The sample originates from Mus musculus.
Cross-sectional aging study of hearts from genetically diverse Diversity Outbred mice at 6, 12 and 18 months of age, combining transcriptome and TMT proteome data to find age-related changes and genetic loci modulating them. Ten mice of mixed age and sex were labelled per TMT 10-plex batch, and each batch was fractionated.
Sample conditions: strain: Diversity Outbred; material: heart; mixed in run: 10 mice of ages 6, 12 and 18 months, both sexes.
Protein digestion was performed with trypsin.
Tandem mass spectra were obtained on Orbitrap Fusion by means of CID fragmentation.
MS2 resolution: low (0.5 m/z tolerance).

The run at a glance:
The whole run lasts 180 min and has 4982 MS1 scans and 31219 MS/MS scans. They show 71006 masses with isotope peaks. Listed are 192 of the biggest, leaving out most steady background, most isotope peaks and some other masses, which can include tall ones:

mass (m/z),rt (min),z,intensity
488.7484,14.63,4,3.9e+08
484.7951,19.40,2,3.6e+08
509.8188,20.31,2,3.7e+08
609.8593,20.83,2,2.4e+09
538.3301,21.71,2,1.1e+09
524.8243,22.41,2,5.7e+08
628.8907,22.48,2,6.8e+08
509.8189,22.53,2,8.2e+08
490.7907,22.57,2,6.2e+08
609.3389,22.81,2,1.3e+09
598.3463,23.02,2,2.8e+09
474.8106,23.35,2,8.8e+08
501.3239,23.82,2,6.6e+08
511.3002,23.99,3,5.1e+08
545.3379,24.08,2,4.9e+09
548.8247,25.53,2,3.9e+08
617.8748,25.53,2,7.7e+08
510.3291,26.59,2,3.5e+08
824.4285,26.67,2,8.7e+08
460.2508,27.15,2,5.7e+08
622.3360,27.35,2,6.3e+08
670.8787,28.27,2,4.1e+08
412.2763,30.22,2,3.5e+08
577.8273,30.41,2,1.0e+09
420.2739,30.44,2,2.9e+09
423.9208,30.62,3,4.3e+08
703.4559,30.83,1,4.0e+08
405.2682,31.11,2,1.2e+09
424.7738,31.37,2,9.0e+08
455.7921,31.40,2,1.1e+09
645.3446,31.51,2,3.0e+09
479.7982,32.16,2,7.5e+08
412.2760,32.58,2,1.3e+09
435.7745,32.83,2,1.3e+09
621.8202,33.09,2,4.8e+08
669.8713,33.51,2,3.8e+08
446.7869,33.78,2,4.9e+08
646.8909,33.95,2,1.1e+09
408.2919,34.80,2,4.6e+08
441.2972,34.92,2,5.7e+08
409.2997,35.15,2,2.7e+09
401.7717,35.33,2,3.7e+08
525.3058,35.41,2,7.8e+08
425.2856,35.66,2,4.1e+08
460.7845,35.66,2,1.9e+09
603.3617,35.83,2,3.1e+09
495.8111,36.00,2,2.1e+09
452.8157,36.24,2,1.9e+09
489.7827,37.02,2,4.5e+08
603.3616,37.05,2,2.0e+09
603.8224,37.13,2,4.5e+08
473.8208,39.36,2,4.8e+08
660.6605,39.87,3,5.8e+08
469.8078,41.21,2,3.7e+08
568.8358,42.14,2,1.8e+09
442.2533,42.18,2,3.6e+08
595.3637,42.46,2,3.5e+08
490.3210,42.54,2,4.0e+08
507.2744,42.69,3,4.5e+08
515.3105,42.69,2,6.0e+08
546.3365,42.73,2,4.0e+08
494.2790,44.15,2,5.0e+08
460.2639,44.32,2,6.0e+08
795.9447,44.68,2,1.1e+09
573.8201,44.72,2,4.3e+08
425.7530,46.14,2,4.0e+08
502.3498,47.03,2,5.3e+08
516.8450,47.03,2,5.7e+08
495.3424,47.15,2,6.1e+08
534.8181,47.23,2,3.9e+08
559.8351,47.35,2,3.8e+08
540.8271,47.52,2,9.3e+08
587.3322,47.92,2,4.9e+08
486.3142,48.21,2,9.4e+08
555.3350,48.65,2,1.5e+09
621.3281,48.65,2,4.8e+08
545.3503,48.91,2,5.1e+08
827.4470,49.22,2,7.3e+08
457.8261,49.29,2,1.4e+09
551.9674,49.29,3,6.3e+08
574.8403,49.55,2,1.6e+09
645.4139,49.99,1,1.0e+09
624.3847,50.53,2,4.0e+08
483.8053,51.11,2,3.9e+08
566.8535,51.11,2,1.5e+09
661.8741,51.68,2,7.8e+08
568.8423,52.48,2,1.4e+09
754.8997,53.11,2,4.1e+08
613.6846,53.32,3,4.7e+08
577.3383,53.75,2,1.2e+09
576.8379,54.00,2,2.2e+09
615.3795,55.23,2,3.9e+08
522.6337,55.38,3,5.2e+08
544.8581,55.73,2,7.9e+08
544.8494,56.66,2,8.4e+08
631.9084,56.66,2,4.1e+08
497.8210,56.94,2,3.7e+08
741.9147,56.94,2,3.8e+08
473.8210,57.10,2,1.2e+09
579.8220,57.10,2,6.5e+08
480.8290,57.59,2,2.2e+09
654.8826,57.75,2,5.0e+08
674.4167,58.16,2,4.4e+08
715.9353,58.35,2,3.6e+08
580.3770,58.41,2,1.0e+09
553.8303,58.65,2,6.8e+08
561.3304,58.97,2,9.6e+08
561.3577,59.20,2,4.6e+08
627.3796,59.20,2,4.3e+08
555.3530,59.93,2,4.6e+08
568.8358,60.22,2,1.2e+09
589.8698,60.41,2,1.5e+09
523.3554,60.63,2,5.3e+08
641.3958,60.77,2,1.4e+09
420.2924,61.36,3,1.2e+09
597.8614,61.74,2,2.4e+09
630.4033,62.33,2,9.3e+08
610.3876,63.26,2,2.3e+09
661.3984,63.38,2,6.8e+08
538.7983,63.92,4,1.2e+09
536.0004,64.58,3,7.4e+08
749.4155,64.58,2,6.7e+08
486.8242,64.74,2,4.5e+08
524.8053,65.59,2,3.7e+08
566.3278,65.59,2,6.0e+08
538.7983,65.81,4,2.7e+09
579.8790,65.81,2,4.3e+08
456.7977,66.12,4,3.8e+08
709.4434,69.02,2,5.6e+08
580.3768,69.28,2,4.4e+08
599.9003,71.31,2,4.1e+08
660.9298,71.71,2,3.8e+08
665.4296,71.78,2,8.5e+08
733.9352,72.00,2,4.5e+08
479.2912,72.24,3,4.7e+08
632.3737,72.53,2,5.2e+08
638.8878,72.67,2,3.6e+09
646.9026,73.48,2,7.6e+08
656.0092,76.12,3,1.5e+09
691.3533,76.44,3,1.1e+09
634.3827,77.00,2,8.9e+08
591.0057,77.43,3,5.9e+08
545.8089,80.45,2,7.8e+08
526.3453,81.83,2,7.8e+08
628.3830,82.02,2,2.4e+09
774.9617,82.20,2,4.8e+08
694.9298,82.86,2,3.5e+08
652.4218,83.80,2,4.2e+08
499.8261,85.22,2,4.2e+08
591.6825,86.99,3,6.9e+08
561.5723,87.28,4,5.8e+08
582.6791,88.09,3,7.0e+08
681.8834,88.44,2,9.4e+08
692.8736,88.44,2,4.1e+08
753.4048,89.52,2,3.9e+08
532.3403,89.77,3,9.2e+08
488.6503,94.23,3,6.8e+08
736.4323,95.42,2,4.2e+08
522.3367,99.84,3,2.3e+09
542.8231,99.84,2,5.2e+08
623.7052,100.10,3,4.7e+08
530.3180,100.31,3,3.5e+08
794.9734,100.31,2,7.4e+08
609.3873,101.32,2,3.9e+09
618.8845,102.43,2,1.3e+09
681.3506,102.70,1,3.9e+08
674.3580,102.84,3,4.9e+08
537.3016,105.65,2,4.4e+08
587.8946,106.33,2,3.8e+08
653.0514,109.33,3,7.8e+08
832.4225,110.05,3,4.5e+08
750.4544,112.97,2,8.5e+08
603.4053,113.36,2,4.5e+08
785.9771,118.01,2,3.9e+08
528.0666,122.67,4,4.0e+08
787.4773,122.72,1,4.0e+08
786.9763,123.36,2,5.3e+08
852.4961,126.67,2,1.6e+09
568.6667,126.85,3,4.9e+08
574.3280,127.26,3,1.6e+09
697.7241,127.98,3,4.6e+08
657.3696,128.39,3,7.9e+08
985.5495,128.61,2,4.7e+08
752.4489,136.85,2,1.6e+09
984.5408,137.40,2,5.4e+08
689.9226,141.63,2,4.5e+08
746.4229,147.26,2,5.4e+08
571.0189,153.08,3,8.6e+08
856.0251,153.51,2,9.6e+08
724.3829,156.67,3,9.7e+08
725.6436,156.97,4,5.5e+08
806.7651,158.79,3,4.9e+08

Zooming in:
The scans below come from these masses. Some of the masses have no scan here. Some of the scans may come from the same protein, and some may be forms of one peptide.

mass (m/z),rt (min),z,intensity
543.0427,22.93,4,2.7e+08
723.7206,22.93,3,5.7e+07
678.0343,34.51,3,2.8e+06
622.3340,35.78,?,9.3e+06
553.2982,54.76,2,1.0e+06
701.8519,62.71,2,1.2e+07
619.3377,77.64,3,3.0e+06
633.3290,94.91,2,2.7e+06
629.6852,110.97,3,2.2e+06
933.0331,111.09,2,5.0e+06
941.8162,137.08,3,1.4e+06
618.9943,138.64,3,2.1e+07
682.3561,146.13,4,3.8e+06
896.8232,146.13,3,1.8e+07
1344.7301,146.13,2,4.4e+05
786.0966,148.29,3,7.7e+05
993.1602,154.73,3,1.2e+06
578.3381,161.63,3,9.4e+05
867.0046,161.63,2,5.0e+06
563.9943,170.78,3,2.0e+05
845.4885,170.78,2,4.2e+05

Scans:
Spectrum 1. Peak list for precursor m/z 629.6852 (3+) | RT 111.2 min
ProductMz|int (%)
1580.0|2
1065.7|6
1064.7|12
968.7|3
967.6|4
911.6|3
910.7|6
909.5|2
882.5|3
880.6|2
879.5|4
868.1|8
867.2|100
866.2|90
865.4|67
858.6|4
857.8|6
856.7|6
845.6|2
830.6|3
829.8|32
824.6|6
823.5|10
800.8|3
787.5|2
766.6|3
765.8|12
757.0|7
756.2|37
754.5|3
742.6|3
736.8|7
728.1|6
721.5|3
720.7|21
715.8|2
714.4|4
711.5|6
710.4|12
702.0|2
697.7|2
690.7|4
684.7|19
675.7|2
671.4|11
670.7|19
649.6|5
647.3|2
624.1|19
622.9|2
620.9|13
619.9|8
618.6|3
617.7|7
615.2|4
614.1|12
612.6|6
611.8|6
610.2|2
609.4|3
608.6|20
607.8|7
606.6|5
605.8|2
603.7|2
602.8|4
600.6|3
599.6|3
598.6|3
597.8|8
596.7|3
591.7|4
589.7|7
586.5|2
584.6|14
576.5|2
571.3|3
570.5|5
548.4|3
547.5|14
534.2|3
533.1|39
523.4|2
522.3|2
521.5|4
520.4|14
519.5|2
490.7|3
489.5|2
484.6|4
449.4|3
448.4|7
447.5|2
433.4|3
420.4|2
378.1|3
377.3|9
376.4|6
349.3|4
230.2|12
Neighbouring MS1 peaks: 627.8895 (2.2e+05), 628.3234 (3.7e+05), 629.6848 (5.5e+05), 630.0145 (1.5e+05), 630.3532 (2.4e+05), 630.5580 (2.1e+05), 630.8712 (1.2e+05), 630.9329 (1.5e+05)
Marked peaks:
376.4 → y1+ +K[+229.1629]
433.4 → y2+ +G
520.4 → y3+ +S
671.4 → y4+ +E[+21.9819]
967.6 → y7+ +PQA
1064.7 → y8+ +P
533.1 → y8++
670.7 → y10++ +YL
720.7 → y11++ +V
756.2 → y12++ +A
377.3 → b1+ +[+229.1629]-F
448.4 → b2+ +A
547.5 → b3+ +V
710.4 → b4+ +Y
823.5 → b5+ +L
684.7 → b10++
349.3 → a1+
420.4 → a2+
519.5 → a3+
624.1 → precursor-H2O+++
378.1 → b1+ iso1
521.5 → y3+ iso1
548.4 → b3+ iso1
824.6 → b5+ iso1
968.7 → y7+ iso1
1065.7 → y8+ iso1
Call: [+229.1629]-FAVYLPPQAESGK[+229.1629] and a sodium ion in place of a proton (+21.982 Da), position not fixed by the fragments 0.90
Source protein: S-formylglutathione hydrolase (Esd, Q9R0P3)

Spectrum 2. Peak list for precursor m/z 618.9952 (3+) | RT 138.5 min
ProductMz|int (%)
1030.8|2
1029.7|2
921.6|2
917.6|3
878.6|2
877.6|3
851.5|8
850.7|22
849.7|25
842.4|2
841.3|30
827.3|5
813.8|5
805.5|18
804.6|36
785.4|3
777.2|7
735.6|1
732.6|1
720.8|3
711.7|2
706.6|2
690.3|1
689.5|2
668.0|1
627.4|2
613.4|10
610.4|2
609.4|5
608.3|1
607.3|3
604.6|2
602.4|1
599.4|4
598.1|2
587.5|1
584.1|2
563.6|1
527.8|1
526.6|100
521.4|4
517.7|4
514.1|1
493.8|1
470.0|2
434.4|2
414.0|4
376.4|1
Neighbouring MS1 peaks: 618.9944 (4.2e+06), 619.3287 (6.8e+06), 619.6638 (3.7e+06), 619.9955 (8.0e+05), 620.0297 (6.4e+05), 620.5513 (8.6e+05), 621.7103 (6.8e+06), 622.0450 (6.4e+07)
Marked peaks: no assignments
Call: no confident match

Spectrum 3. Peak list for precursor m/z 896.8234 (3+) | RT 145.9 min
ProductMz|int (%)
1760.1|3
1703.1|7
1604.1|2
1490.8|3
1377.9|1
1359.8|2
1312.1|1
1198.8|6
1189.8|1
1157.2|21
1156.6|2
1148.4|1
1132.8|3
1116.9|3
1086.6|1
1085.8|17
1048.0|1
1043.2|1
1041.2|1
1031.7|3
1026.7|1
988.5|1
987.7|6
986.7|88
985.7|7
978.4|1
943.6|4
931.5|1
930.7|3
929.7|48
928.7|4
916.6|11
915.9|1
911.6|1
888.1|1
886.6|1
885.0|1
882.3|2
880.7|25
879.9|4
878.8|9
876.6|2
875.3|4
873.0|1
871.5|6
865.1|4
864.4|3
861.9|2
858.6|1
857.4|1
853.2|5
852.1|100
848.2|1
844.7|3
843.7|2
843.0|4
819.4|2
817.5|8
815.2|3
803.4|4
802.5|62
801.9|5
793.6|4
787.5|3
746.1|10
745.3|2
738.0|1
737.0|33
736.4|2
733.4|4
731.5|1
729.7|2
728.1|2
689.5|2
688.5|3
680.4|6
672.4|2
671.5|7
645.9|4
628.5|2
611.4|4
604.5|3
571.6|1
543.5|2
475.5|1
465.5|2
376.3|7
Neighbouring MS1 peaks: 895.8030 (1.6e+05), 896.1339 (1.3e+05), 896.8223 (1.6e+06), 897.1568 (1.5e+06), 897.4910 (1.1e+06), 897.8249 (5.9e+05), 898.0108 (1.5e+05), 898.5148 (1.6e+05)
Marked peaks:
376.3 → y1+ +K[+229.1629]
604.5 → y3+ +EV
929.7 → y6+ +PVE
465.5 → y6++
986.7 → y7+ +G
1085.8 → y8+ +V
543.5 → y8++
1198.8 → y9+ +L
817.5 → b6+
916.6 → b7+ +V
1031.7 → b8+ +D
645.9 → b11++ +TGT
1490.8 → b13+ +SL
746.1 → b13++
802.5 → b14++ +L
1703.1 → b15+ +V
852.1 → b15++
1760.1 → b16+ +G
880.7 → b16++
1157.2 → b21++
878.8 → y15-NH3++
680.4 → b12-H2O++
737.0 → b13-H2O++
793.6 → b14-H2O++
843.0 → b15-H2O++
871.5 → b16-H2O++
930.7 → y6+ iso1
987.7 → y7+ iso1
1086.6 → y8+ iso1
Call: [+229.1629]-GGC[+57.0215]EAIVDTGTSLLVGPVEEVK[+229.1629] 0.99
Source protein: Cathepsin D (Ctsd, P18242)

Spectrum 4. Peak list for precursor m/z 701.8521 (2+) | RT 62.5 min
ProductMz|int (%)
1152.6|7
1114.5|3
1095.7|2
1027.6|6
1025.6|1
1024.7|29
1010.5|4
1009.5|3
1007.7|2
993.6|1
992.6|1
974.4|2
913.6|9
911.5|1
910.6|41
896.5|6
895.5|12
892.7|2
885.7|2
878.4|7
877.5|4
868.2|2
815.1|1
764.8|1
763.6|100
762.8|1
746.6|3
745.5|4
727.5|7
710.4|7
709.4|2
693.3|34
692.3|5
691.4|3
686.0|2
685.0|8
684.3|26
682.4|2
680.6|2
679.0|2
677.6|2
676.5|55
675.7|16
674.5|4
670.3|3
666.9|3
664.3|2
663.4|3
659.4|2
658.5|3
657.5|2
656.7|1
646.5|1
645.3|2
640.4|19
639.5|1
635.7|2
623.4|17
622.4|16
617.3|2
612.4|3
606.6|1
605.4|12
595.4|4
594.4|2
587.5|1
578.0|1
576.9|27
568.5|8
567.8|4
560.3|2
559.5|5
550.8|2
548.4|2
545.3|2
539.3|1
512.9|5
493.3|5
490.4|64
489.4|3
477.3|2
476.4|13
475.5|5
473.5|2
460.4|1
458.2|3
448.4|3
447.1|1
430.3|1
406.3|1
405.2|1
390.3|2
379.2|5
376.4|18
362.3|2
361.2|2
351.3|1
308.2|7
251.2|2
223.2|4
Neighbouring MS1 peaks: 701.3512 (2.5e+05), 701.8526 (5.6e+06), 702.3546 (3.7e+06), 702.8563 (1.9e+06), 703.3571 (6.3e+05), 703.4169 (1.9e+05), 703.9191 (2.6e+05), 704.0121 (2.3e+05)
Marked peaks:
376.4 → y1+ +K[+229.1629]
490.4 → y2+ +N
676.5 → y3+ +W
763.6 → y4+ +S
910.6 → y5+ +F
1024.7 → y6+ +N
512.9 → y6++
1095.7 → y7+ +A
1152.6 → y8+ +G
576.9 → y8++
251.2 → b2+ +SY
308.2 → b3+ +G
379.2 → b4+ +A
493.3 → b5+ +N
640.4 → b6+ +F
727.5 → b7+ +S
913.6 → b8+ +W
1027.6 → b9+ +N
745.5 → y4-H2O+
361.2 → b4-H2O+
476.4 → b5-NH3+
622.4 → b6-H2O+
623.4 → b6-NH3+
710.4 → b7-NH3+
895.5 → b8-H2O+
1009.5 → b9-H2O+
1010.5 → b9-NH3+
223.2 → a2+
693.3 → precursor-H2O++
477.3 → b5-NH3+ iso1
677.6 → y3+ iso1
911.5 → y5+ iso1
1025.6 → y6+ iso1
Call: SYGANFSWNK[+229.1629] 0.99
Source protein: NADH dehydrogenase [ubiquinone] iron-sulfur protein 4, mitochondrial (Ndufs4, Q9CXZ1)

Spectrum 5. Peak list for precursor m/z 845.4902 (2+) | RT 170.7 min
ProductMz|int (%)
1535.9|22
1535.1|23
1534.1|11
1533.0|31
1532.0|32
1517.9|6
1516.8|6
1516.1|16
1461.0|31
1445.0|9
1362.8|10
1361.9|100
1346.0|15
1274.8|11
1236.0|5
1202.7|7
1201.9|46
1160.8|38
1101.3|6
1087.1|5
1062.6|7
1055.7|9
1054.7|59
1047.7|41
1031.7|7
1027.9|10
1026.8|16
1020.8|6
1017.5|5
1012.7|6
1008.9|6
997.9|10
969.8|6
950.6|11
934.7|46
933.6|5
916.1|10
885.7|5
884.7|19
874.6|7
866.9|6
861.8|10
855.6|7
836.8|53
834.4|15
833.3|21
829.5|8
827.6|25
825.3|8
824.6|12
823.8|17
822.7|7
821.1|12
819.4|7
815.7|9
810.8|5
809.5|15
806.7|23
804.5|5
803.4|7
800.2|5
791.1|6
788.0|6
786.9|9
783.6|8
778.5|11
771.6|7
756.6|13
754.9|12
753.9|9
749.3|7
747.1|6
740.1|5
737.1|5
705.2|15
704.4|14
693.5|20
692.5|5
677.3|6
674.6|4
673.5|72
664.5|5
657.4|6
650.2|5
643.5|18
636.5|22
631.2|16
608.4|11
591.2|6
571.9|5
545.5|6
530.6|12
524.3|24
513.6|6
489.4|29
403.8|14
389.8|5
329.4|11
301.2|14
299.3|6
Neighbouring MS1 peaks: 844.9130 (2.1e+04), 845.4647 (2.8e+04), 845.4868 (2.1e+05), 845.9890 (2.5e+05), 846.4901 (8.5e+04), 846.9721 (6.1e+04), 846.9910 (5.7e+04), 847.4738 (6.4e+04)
Marked peaks:
643.5 → y6+
756.6 → y7+ +L
884.7 → y8+ +Q
997.9 → y9+ +I
1054.7 → y10+ +G
1201.9 → y11+ +F
1361.9 → y12+ +C[+57.0215]
329.4 → b1+ +[+229.1629]-V
489.4 → b2+ +C[+57.0215]
636.5 → b3+ +F
693.5 → b4+ +G
806.7 → b5+ +I
934.7 → b6+ +Q
1047.7 → b7+ +L
1160.8 → b8+ +L
1274.8 → b9+ +N
1445.0 → b11+ +AV
1516.1 → b12+ +A
608.4 → a3+
836.8 → precursor-H2O++
885.7 → y8+ iso1
1055.7 → y10+ iso1
1202.7 → y11+ iso1
1362.8 → y12+ iso1
Call: [+229.1629]-VC[+57.0215]FGIQLLNAVAR 0.99
Source protein: Monoglyceride lipase (Mgll, O35678)

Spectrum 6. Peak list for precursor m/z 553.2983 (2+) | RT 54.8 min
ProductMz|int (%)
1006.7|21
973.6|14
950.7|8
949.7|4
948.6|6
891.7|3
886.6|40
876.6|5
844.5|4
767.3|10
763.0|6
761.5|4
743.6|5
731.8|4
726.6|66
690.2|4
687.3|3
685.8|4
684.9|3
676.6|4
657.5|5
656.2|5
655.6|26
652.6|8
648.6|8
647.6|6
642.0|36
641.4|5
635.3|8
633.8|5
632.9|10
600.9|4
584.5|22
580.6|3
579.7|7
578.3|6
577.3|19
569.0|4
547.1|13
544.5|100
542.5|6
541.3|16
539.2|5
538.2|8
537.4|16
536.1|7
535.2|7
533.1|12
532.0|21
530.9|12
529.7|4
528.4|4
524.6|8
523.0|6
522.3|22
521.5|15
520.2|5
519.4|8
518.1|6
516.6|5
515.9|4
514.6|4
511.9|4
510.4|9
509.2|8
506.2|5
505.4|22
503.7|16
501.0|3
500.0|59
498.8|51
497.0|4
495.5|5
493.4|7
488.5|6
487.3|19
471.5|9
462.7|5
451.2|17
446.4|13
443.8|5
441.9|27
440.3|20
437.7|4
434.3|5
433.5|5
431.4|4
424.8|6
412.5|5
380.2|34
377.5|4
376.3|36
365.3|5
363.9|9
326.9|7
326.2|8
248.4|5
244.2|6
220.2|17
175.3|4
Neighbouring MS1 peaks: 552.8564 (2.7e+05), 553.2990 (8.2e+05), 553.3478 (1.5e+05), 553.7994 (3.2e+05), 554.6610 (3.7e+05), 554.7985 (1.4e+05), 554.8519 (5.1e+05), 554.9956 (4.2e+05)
Marked peaks:
220.2 → y2+ +SN
380.2 → y3+ +C[+57.0215]
451.2 → y4+ +A
522.3 → y5+ +A
635.3 → y6+ +I
471.5 → b2+ +[+229.1629]-LQ
584.5 → b3+ +I
655.6 → b4+ +A
726.6 → b5+ +A
886.6 → b6+ +C[+57.0215]
973.6 → b7+ +S
544.5 → precursor-H2O++
Call: [+229.1629]-LQIAAC[+57.0215]SN 0.99
Source protein: Superoxide dismutase [Mn], mitochondrial (Sod2, P09671)

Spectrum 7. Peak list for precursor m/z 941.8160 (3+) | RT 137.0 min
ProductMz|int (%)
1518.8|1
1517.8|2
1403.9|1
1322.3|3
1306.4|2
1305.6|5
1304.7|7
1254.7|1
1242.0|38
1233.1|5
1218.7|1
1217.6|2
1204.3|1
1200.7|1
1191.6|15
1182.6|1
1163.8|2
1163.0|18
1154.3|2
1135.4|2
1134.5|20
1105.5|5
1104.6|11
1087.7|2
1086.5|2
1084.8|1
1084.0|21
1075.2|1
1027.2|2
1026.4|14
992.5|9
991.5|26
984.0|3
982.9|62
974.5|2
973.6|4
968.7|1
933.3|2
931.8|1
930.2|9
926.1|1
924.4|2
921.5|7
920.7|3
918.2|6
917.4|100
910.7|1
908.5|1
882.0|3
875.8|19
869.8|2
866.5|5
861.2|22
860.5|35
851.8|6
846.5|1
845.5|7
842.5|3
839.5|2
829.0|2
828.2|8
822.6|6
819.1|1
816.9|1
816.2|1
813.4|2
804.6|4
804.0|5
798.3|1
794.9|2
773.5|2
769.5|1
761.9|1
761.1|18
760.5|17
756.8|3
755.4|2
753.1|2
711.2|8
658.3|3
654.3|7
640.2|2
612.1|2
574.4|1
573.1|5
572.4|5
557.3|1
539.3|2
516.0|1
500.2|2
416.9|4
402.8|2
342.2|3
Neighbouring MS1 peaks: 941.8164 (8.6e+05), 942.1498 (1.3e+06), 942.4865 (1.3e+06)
Marked peaks:
342.2 → y2+ +C[+57.0215]Y
658.3 → y6+
773.5 → y7+ +D
991.5 → y9+ +MS
1104.6 → y10+ +I
1304.7 → y12+ +SL
416.9 → b4++
572.4 → b7++ +PTL
711.2 → b9++ +YN
760.5 → b10++ +V
804.0 → b11++ +S
917.4 → b13++ +LI
982.9 → b14++ +M
1026.4 → b15++ +S
1084.0 → b16++ +D
1134.5 → b17++ +T
1163.0 → b18++ +G
1191.6 → b19++ +G
1242.0 → b20++ +T
539.3 → y5-H2O+
640.2 → y6-H2O+
842.5 → y8-H2O+
860.5 → y8+ or b12++
992.5 → y9+ iso1
1105.5 → y10+ iso1
1305.6 → y12+ iso1
Call: [+229.1629]-STGK[+229.1629]PTLYNVSLIMSDTGGTC[+57.0215]Y 0.99
Source protein: Immunoglobulin heavy constant mu (Ighm, P01872)

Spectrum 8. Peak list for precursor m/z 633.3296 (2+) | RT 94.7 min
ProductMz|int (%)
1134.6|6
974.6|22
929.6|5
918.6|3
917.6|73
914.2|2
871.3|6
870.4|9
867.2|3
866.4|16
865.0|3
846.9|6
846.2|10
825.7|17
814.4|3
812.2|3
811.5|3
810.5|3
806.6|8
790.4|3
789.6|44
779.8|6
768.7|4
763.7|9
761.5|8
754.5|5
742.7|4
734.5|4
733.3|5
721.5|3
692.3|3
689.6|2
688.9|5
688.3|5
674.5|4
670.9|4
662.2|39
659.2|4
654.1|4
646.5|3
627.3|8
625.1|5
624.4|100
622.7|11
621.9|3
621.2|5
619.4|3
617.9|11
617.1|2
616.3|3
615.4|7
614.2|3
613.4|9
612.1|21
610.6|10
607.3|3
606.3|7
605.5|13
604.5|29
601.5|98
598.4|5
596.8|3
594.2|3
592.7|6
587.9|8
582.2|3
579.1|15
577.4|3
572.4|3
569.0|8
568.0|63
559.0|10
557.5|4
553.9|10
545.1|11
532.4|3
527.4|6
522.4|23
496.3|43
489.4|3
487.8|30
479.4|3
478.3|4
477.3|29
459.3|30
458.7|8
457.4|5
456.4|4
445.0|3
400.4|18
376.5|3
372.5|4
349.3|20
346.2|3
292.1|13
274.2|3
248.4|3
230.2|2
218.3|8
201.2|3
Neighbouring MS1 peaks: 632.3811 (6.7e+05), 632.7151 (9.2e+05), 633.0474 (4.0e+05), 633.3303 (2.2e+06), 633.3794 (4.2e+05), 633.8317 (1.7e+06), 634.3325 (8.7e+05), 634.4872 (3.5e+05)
Marked peaks:
292.1 → y2+ +C[+57.0215]L
349.3 → y3+ +G
477.3 → y5+ +GA
662.2 → y7+ +GQ
866.4 → y9+ +GF
400.4 → b2+ +[+229.1629]-GI
457.4 → b3+ +G
604.5 → b4+ +F
789.6 → b6+ +GQ
917.6 → b8+ +GA
974.6 → b9+ +G
1134.6 → b10+ +C[+57.0215]
372.5 → a2+
624.4 → precursor-H2O++
478.3 → y5+ iso1
790.4 → b6+ iso1
918.6 → b8+ iso1
Call: [+229.1629]-GIGFGQGAGC[+57.0215]L 0.99
Source protein: Cysteine and glycine-rich protein 3 (Csrp3, P50462)

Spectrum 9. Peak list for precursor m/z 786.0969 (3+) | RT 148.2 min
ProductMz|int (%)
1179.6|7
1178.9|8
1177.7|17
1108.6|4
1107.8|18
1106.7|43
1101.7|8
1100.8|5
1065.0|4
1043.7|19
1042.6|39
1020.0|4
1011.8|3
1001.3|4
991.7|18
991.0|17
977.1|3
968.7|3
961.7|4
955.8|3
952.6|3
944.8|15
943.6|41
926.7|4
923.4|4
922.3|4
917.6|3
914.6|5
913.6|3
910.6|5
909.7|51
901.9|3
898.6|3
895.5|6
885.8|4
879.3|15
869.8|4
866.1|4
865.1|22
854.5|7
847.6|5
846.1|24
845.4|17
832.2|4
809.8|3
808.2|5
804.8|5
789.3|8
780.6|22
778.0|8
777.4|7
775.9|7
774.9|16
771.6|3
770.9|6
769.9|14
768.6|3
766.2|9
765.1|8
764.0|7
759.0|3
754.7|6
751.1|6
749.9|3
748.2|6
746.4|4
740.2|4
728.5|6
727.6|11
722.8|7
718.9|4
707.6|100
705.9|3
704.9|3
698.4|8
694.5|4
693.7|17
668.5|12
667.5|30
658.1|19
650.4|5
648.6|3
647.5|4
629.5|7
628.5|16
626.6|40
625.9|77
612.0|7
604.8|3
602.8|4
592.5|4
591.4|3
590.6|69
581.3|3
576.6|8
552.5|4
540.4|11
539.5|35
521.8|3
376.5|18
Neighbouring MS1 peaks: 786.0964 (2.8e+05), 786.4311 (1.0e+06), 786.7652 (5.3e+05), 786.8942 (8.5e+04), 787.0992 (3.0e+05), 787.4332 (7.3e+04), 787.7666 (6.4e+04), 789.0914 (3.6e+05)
Marked peaks:
376.5 → y1+ +K[+229.1629]
539.5 → y2+ +Y
667.5 → y3+ +Q
780.6 → y4+ +L
943.6 → y5+ +Y
1106.7 → y6+ +Y
1177.7 → y7+ +A
658.1 → y8++ +H
865.1 → y11++ +VWE
628.5 → b4+
727.6 → b5+ +V
913.6 → b6+ +W
1042.6 → b7+ +E
590.6 → b8++ +H
625.9 → b9++ +A
707.6 → b10++ +Y
845.4 → b12++ +YL
909.7 → b13++ +Q
991.0 → b14++ +Y
540.4 → y2+ iso1
629.5 → b4+ iso1
668.5 → y3+ iso1
728.5 → b5+ iso1
944.8 → y5+ iso1
1043.7 → b7+ iso1
1107.8 → y6+ iso1
1178.9 → y7+ iso1
Call: [+229.1629]-LGIDVWEHAYYLQYK[+229.1629] 0.99
Source protein: Superoxide dismutase [Mn], mitochondrial (Sod2, P09671)

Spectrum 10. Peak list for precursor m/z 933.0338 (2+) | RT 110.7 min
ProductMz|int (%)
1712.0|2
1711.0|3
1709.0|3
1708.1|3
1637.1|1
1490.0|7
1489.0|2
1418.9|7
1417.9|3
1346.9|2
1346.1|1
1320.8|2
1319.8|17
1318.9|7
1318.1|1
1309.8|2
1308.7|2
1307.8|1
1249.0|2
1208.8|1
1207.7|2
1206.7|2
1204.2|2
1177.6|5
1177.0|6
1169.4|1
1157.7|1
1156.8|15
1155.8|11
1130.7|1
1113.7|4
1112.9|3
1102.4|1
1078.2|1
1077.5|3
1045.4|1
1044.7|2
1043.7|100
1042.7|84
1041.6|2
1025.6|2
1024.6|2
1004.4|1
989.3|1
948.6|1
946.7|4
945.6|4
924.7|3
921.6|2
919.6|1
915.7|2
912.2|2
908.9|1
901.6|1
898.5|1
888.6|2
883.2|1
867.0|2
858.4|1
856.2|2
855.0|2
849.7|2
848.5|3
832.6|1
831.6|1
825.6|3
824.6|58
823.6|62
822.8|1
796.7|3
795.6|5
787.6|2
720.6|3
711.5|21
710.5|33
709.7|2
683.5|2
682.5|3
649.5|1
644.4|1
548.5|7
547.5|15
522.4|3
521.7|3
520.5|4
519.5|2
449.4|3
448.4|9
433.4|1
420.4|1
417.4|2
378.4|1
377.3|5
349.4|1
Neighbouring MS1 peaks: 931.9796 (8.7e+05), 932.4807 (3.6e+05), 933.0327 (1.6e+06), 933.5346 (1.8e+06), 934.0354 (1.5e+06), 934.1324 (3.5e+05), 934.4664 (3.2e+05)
Compared with scan 1, this peptide measures about 21.98 Da lighter. Shared peaks include scan 1's b1+, b2+, b3+, b4+, b5+ and y3+. Moved by the same mass: scan 1's y7+ to 945.6, y8+ to 1042.7.
Marked peaks:
520.5 → y3+ +SGK[+229.1629]
720.6 → y5+ +AE
848.5 → y6+ +Q
945.6 → y7+ +P
1042.7 → y8+ +P
1155.8 → y9+ +L
1318.9 → y10+ +Y
1417.9 → y11+ +V
1489.0 → y12+ +A
377.3 → b1+ +[+229.1629]-F
448.4 → b2+ +A
547.5 → b3+ +V
710.5 → b4+ +Y
823.6 → b5+ +L
1490.0 → b12+
1024.6 → y8-H2O+
682.5 → a4+
795.6 → a5+
378.4 → b1+ iso1
449.4 → b2+ iso1
548.5 → b3+ iso1
849.7 → y6+ iso1
Call: [+229.1629]-FAVYLPPQAESGK[+229.1629] 0.99
Source protein: S-formylglutathione hydrolase (Esd, Q9R0P3)

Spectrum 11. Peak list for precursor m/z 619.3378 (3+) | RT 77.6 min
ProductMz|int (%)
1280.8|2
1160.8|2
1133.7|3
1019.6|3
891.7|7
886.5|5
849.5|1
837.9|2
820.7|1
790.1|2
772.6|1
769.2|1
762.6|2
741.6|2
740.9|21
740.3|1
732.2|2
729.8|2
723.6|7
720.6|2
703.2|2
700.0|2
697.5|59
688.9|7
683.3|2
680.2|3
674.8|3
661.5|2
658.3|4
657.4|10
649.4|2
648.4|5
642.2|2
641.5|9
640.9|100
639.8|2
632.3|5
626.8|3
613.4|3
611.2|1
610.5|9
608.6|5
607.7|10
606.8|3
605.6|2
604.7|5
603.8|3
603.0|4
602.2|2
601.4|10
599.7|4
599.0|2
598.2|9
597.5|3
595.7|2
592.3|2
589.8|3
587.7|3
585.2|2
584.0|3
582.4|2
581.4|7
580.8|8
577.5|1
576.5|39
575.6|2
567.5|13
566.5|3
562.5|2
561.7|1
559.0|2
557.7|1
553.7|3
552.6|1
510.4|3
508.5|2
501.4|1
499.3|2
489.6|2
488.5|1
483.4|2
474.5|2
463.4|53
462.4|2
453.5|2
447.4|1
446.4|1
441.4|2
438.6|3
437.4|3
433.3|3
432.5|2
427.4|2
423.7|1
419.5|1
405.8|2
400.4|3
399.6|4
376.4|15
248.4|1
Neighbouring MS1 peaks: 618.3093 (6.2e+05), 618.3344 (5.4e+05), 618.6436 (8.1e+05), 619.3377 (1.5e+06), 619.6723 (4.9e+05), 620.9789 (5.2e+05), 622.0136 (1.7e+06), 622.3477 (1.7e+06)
Marked peaks:
376.4 → y1+ +K[+229.1629]
463.4 → y2+ +S
576.5 → y3+ +I
723.6 → y4+ +F
598.2 → y8++
661.5 → b4+
891.7 → b6+ +TE
1019.6 → b7+ +Q
510.4 → b7++
1133.7 → b8+ +N
567.5 → b8++
1280.8 → b9+ +F
640.9 → b9++
697.5 → b10++ +I
740.9 → b11++ +S
437.4 → b6-H2O++
577.5 → y3+ iso1
Call: [+229.1629]-GLTC[+57.0215]TEQNFISK[+229.1629] 0.99
Source protein: S-formylglutathione hydrolase (Esd, Q9R0P3)

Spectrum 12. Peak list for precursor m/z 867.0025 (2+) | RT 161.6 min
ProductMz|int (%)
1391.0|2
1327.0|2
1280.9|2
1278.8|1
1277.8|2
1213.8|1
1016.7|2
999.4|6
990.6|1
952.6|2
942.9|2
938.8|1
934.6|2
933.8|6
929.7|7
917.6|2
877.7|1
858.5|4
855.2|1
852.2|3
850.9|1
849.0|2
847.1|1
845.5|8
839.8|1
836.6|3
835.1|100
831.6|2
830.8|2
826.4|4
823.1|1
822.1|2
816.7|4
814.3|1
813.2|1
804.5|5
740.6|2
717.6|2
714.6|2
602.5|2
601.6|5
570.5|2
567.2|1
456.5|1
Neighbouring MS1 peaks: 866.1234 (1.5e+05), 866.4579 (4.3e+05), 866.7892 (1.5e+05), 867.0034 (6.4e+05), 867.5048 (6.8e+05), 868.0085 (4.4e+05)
Marked peaks:
804.5 → y7+
917.6 → y8+ +L
717.6 → b4+
816.7 → b5+ +V
929.7 → b6+ +L
Call: [+229.1629]-LLNFVLPNM[+15.9949]TLGR 0.90
Source protein: Monoglyceride lipase (Mgll, O35678)

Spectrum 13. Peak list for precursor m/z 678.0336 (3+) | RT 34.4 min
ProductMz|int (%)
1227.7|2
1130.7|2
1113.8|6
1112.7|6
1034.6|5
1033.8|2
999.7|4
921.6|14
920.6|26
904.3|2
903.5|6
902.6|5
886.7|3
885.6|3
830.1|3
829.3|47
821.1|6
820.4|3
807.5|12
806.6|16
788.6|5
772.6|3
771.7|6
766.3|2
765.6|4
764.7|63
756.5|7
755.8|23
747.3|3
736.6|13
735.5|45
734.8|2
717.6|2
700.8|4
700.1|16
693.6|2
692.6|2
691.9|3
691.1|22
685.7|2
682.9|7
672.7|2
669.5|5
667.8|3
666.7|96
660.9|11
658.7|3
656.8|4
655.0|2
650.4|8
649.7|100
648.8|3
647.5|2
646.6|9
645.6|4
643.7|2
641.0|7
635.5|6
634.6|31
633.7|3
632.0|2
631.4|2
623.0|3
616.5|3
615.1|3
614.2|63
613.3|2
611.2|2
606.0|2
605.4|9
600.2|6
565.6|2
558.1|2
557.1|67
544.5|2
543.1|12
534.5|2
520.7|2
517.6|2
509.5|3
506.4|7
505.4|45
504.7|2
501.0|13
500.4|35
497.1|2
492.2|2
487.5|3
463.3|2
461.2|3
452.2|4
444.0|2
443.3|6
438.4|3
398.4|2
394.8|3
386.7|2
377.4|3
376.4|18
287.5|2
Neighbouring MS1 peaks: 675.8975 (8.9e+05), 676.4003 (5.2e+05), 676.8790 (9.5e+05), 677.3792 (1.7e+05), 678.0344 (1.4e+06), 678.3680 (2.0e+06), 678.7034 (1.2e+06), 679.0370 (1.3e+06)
Marked peaks:
376.4 → y1+ +K[+229.1629]
505.4 → y2+ +E
634.6 → y3+ +E
735.5 → y4+ +T
806.6 → y5+ +A
920.6 → y6+ +N
1033.8 → y7+ +L
631.4 → y9++ +NN
438.4 → b2+ +[+229.1629]-HA
509.5 → b3+ +A
771.7 → b5+ +YV
885.6 → b6+ +N
999.7 → b7+ +N
500.4 → b7++
1112.7 → b8+ +L
557.1 → b8++
614.2 → b9++ +N
649.7 → b10++ +A
700.1 → b11++ +T
764.7 → b12++ +E
829.3 → b13++ +E
788.6 → y5-H2O+
902.6 → y6-H2O+
903.5 → y6-NH3+
691.1 → b11-H2O++
755.8 → b12-H2O++
377.4 → y1+ iso1
506.4 → y2+ iso1
635.5 → y3+ iso1
736.6 → y4+ iso1
772.6 → b5+ iso1
921.6 → y6+ iso1
Call: [+229.1629]-HAAYVNNLNATEEK[+229.1629] 0.99
Source protein: Superoxide dismutase [Mn], mitochondrial (Sod2, P09671)

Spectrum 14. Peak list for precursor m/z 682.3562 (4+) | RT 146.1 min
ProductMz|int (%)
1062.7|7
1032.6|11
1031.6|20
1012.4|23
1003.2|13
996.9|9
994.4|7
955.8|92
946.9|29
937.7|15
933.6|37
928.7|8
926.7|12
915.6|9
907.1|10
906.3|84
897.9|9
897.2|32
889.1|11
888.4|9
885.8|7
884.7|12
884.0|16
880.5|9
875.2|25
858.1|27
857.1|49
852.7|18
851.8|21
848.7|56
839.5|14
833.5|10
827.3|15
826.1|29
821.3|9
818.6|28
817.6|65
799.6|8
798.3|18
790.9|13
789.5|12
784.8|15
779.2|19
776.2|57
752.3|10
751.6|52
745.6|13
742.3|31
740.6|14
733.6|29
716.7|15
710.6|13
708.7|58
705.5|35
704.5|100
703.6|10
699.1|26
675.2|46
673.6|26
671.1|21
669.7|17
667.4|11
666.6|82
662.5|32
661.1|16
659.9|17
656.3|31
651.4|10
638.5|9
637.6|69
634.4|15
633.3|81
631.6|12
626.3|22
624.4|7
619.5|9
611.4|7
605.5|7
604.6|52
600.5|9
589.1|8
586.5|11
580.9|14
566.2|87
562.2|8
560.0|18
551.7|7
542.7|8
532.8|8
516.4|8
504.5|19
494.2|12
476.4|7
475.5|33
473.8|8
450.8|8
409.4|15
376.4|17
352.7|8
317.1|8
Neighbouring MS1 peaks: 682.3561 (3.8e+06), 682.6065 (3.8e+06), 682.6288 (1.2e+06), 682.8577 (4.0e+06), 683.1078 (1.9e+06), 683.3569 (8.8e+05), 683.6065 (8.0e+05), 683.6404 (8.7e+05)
Marked peaks: no assignments
Call: none found

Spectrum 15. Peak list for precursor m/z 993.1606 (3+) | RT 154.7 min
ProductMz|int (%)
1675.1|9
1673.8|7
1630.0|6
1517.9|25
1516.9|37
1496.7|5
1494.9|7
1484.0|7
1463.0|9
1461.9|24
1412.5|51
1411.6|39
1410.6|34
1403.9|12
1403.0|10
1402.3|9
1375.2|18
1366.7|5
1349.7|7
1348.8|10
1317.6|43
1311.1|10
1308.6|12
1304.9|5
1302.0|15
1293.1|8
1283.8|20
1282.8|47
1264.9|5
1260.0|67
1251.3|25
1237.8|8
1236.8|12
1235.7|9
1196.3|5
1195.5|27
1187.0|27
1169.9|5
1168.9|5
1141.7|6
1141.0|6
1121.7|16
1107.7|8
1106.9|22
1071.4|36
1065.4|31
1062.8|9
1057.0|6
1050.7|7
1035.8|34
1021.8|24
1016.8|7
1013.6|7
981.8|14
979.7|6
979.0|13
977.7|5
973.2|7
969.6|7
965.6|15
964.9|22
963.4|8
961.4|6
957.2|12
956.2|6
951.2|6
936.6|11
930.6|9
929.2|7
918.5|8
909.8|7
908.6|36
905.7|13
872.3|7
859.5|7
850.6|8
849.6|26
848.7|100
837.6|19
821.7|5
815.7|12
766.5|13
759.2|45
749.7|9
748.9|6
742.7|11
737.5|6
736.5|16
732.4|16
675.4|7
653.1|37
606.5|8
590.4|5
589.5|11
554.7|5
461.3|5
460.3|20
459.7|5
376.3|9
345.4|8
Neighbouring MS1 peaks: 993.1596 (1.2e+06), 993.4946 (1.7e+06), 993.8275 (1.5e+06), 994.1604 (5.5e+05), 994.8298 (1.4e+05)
Marked peaks: no assignments
Call: no peptide assigned

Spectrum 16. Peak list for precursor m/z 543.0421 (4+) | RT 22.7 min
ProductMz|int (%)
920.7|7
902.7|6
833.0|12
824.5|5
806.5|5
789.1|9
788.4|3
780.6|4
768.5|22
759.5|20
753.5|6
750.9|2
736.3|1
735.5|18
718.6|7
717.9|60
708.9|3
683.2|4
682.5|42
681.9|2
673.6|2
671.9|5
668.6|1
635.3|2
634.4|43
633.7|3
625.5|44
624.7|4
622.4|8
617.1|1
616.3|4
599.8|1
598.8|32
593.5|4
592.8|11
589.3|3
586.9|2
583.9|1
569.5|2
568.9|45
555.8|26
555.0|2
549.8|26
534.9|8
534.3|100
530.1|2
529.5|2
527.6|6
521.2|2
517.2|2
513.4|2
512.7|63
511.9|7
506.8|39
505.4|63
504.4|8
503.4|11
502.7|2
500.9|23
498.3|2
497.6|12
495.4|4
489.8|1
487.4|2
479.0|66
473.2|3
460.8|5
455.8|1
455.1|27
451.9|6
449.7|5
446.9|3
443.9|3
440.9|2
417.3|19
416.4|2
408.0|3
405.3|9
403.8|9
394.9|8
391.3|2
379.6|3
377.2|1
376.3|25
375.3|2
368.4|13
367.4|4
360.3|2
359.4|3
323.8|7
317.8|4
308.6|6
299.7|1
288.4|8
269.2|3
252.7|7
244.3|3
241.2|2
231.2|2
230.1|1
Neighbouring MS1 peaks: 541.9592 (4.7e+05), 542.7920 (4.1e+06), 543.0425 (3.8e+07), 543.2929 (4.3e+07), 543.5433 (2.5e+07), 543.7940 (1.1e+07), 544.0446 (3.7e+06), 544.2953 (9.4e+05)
Compared with scan 13, this peptide measures about 137.06 Da heavier. Recurring here: that scan's y1+, y2+, y3+, y4+, y5+ and y6+. Shifted by that mass, divided by the ion's charge: scan 13's b7++ to 568.9 (b8++ here), b8++ to 625.5 (b9++ here), b9++ to 682.5 (b10++ here), b10++ to 717.9 (b11++ here), b11++ to 768.5 (b12++ here).
Marked peaks:
376.3 → y1+ +K[+229.1629]
505.4 → y2+ +E
634.4 → y3+ +E
735.5 → y4+ +T
368.4 → y4++
806.5 → y5+ +A
403.8 → y5++
920.7 → y6+ +N
367.4 → b1+ +[+229.1629]-H
405.3 → b5++
455.1 → b6++ +V
568.9 → b8++ +NN
625.5 → b9++ +L
417.3 → b9+++
682.5 → b10++ +N
717.9 → b11++ +A
479.0 → b11+++
768.5 → b12++ +T
512.7 → b12+++
833.0 → b13++ +E
555.8 → b13+++
598.8 → b14+++ +E
789.1 → y12-H2O++
759.5 → b12-H2O++
377.2 → y1+ iso1
635.3 → y3+ iso1
736.3 → y4+ iso1
Call: [+229.1629]-HHAAYVNNLNATEEK[+229.1629] 0.99
Source protein: Superoxide dismutase [Mn], mitochondrial (Sod2, P09671)

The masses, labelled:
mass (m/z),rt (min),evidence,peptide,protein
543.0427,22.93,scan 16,[+229.1629]-HHAAYVNNLNATEEK[+229.1629],Sod2
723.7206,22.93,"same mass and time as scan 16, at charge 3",[+229.1629]-HHAAYVNNLNATEEK[+229.1629],Sod2
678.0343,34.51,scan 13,[+229.1629]-HAAYVNNLNATEEK[+229.1629],Sod2
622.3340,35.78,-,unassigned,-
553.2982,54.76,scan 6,[+229.1629]-LQIAAC[+57.0215]SN,Sod2
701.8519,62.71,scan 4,SYGANFSWNK[+229.1629],Ndufs4
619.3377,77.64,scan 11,[+229.1629]-GLTC[+57.0215]TEQNFISK[+229.1629],Esd
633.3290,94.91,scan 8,[+229.1629]-GIGFGQGAGC[+57.0215]L,Csrp3
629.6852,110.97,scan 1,[+229.1629]-FAVYLPPQAESGK[+229.1629] with a sodium ion in place of a proton (+21.982 Da); the site is not settled,Esd
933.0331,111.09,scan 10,[+229.1629]-FAVYLPPQAESGK[+229.1629],Esd
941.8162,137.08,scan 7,[+229.1629]-STGK[+229.1629]PTLYNVSLIMSDTGGTC[+57.0215]Y,Ighm
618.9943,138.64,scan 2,unassigned,-
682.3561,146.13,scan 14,unassigned,-
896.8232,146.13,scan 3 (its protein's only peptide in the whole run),[+229.1629]-GGC[+57.0215]EAIVDTGTSLLVGPVEEVK[+229.1629],Ctsd (rests on one peptide)
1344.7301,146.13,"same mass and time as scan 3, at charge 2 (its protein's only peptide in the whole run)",[+229.1629]-GGC[+57.0215]EAIVDTGTSLLVGPVEEVK[+229.1629],Ctsd (rests on one peptide)
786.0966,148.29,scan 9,[+229.1629]-LGIDVWEHAYYLQYK[+229.1629],Sod2
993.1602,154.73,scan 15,unassigned,-
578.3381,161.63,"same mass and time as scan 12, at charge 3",[+229.1629]-LLNFVLPNM[+15.9949]TLGR,Mgll
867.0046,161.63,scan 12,[+229.1629]-LLNFVLPNM[+15.9949]TLGR,Mgll
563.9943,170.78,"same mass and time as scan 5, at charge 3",[+229.1629]-VC[+57.0215]FGIQLLNAVAR,Mgll
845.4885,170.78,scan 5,[+229.1629]-VC[+57.0215]FGIQLLNAVAR,Mgll

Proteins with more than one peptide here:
- Scans 1, 10 and 11: 2 peptides of S-formylglutathione hydrolase (Esd, Q9R0P3). These scans cover residues 32-44 and 53-64 of its 282 residues.
- Scans 5 and 12: 2 peptides of Monoglyceride lipase (Mgll, O35678). These scans cover residues 166-178 and 207-219 of its 303 residues.
- Scans 6, 9, 13 and 16: 4 peptides of Superoxide dismutase [Mn], mitochondrial (Sod2, P09671). These scans cover residues 54-68, 159-166 and 180-194 of its 222 residues.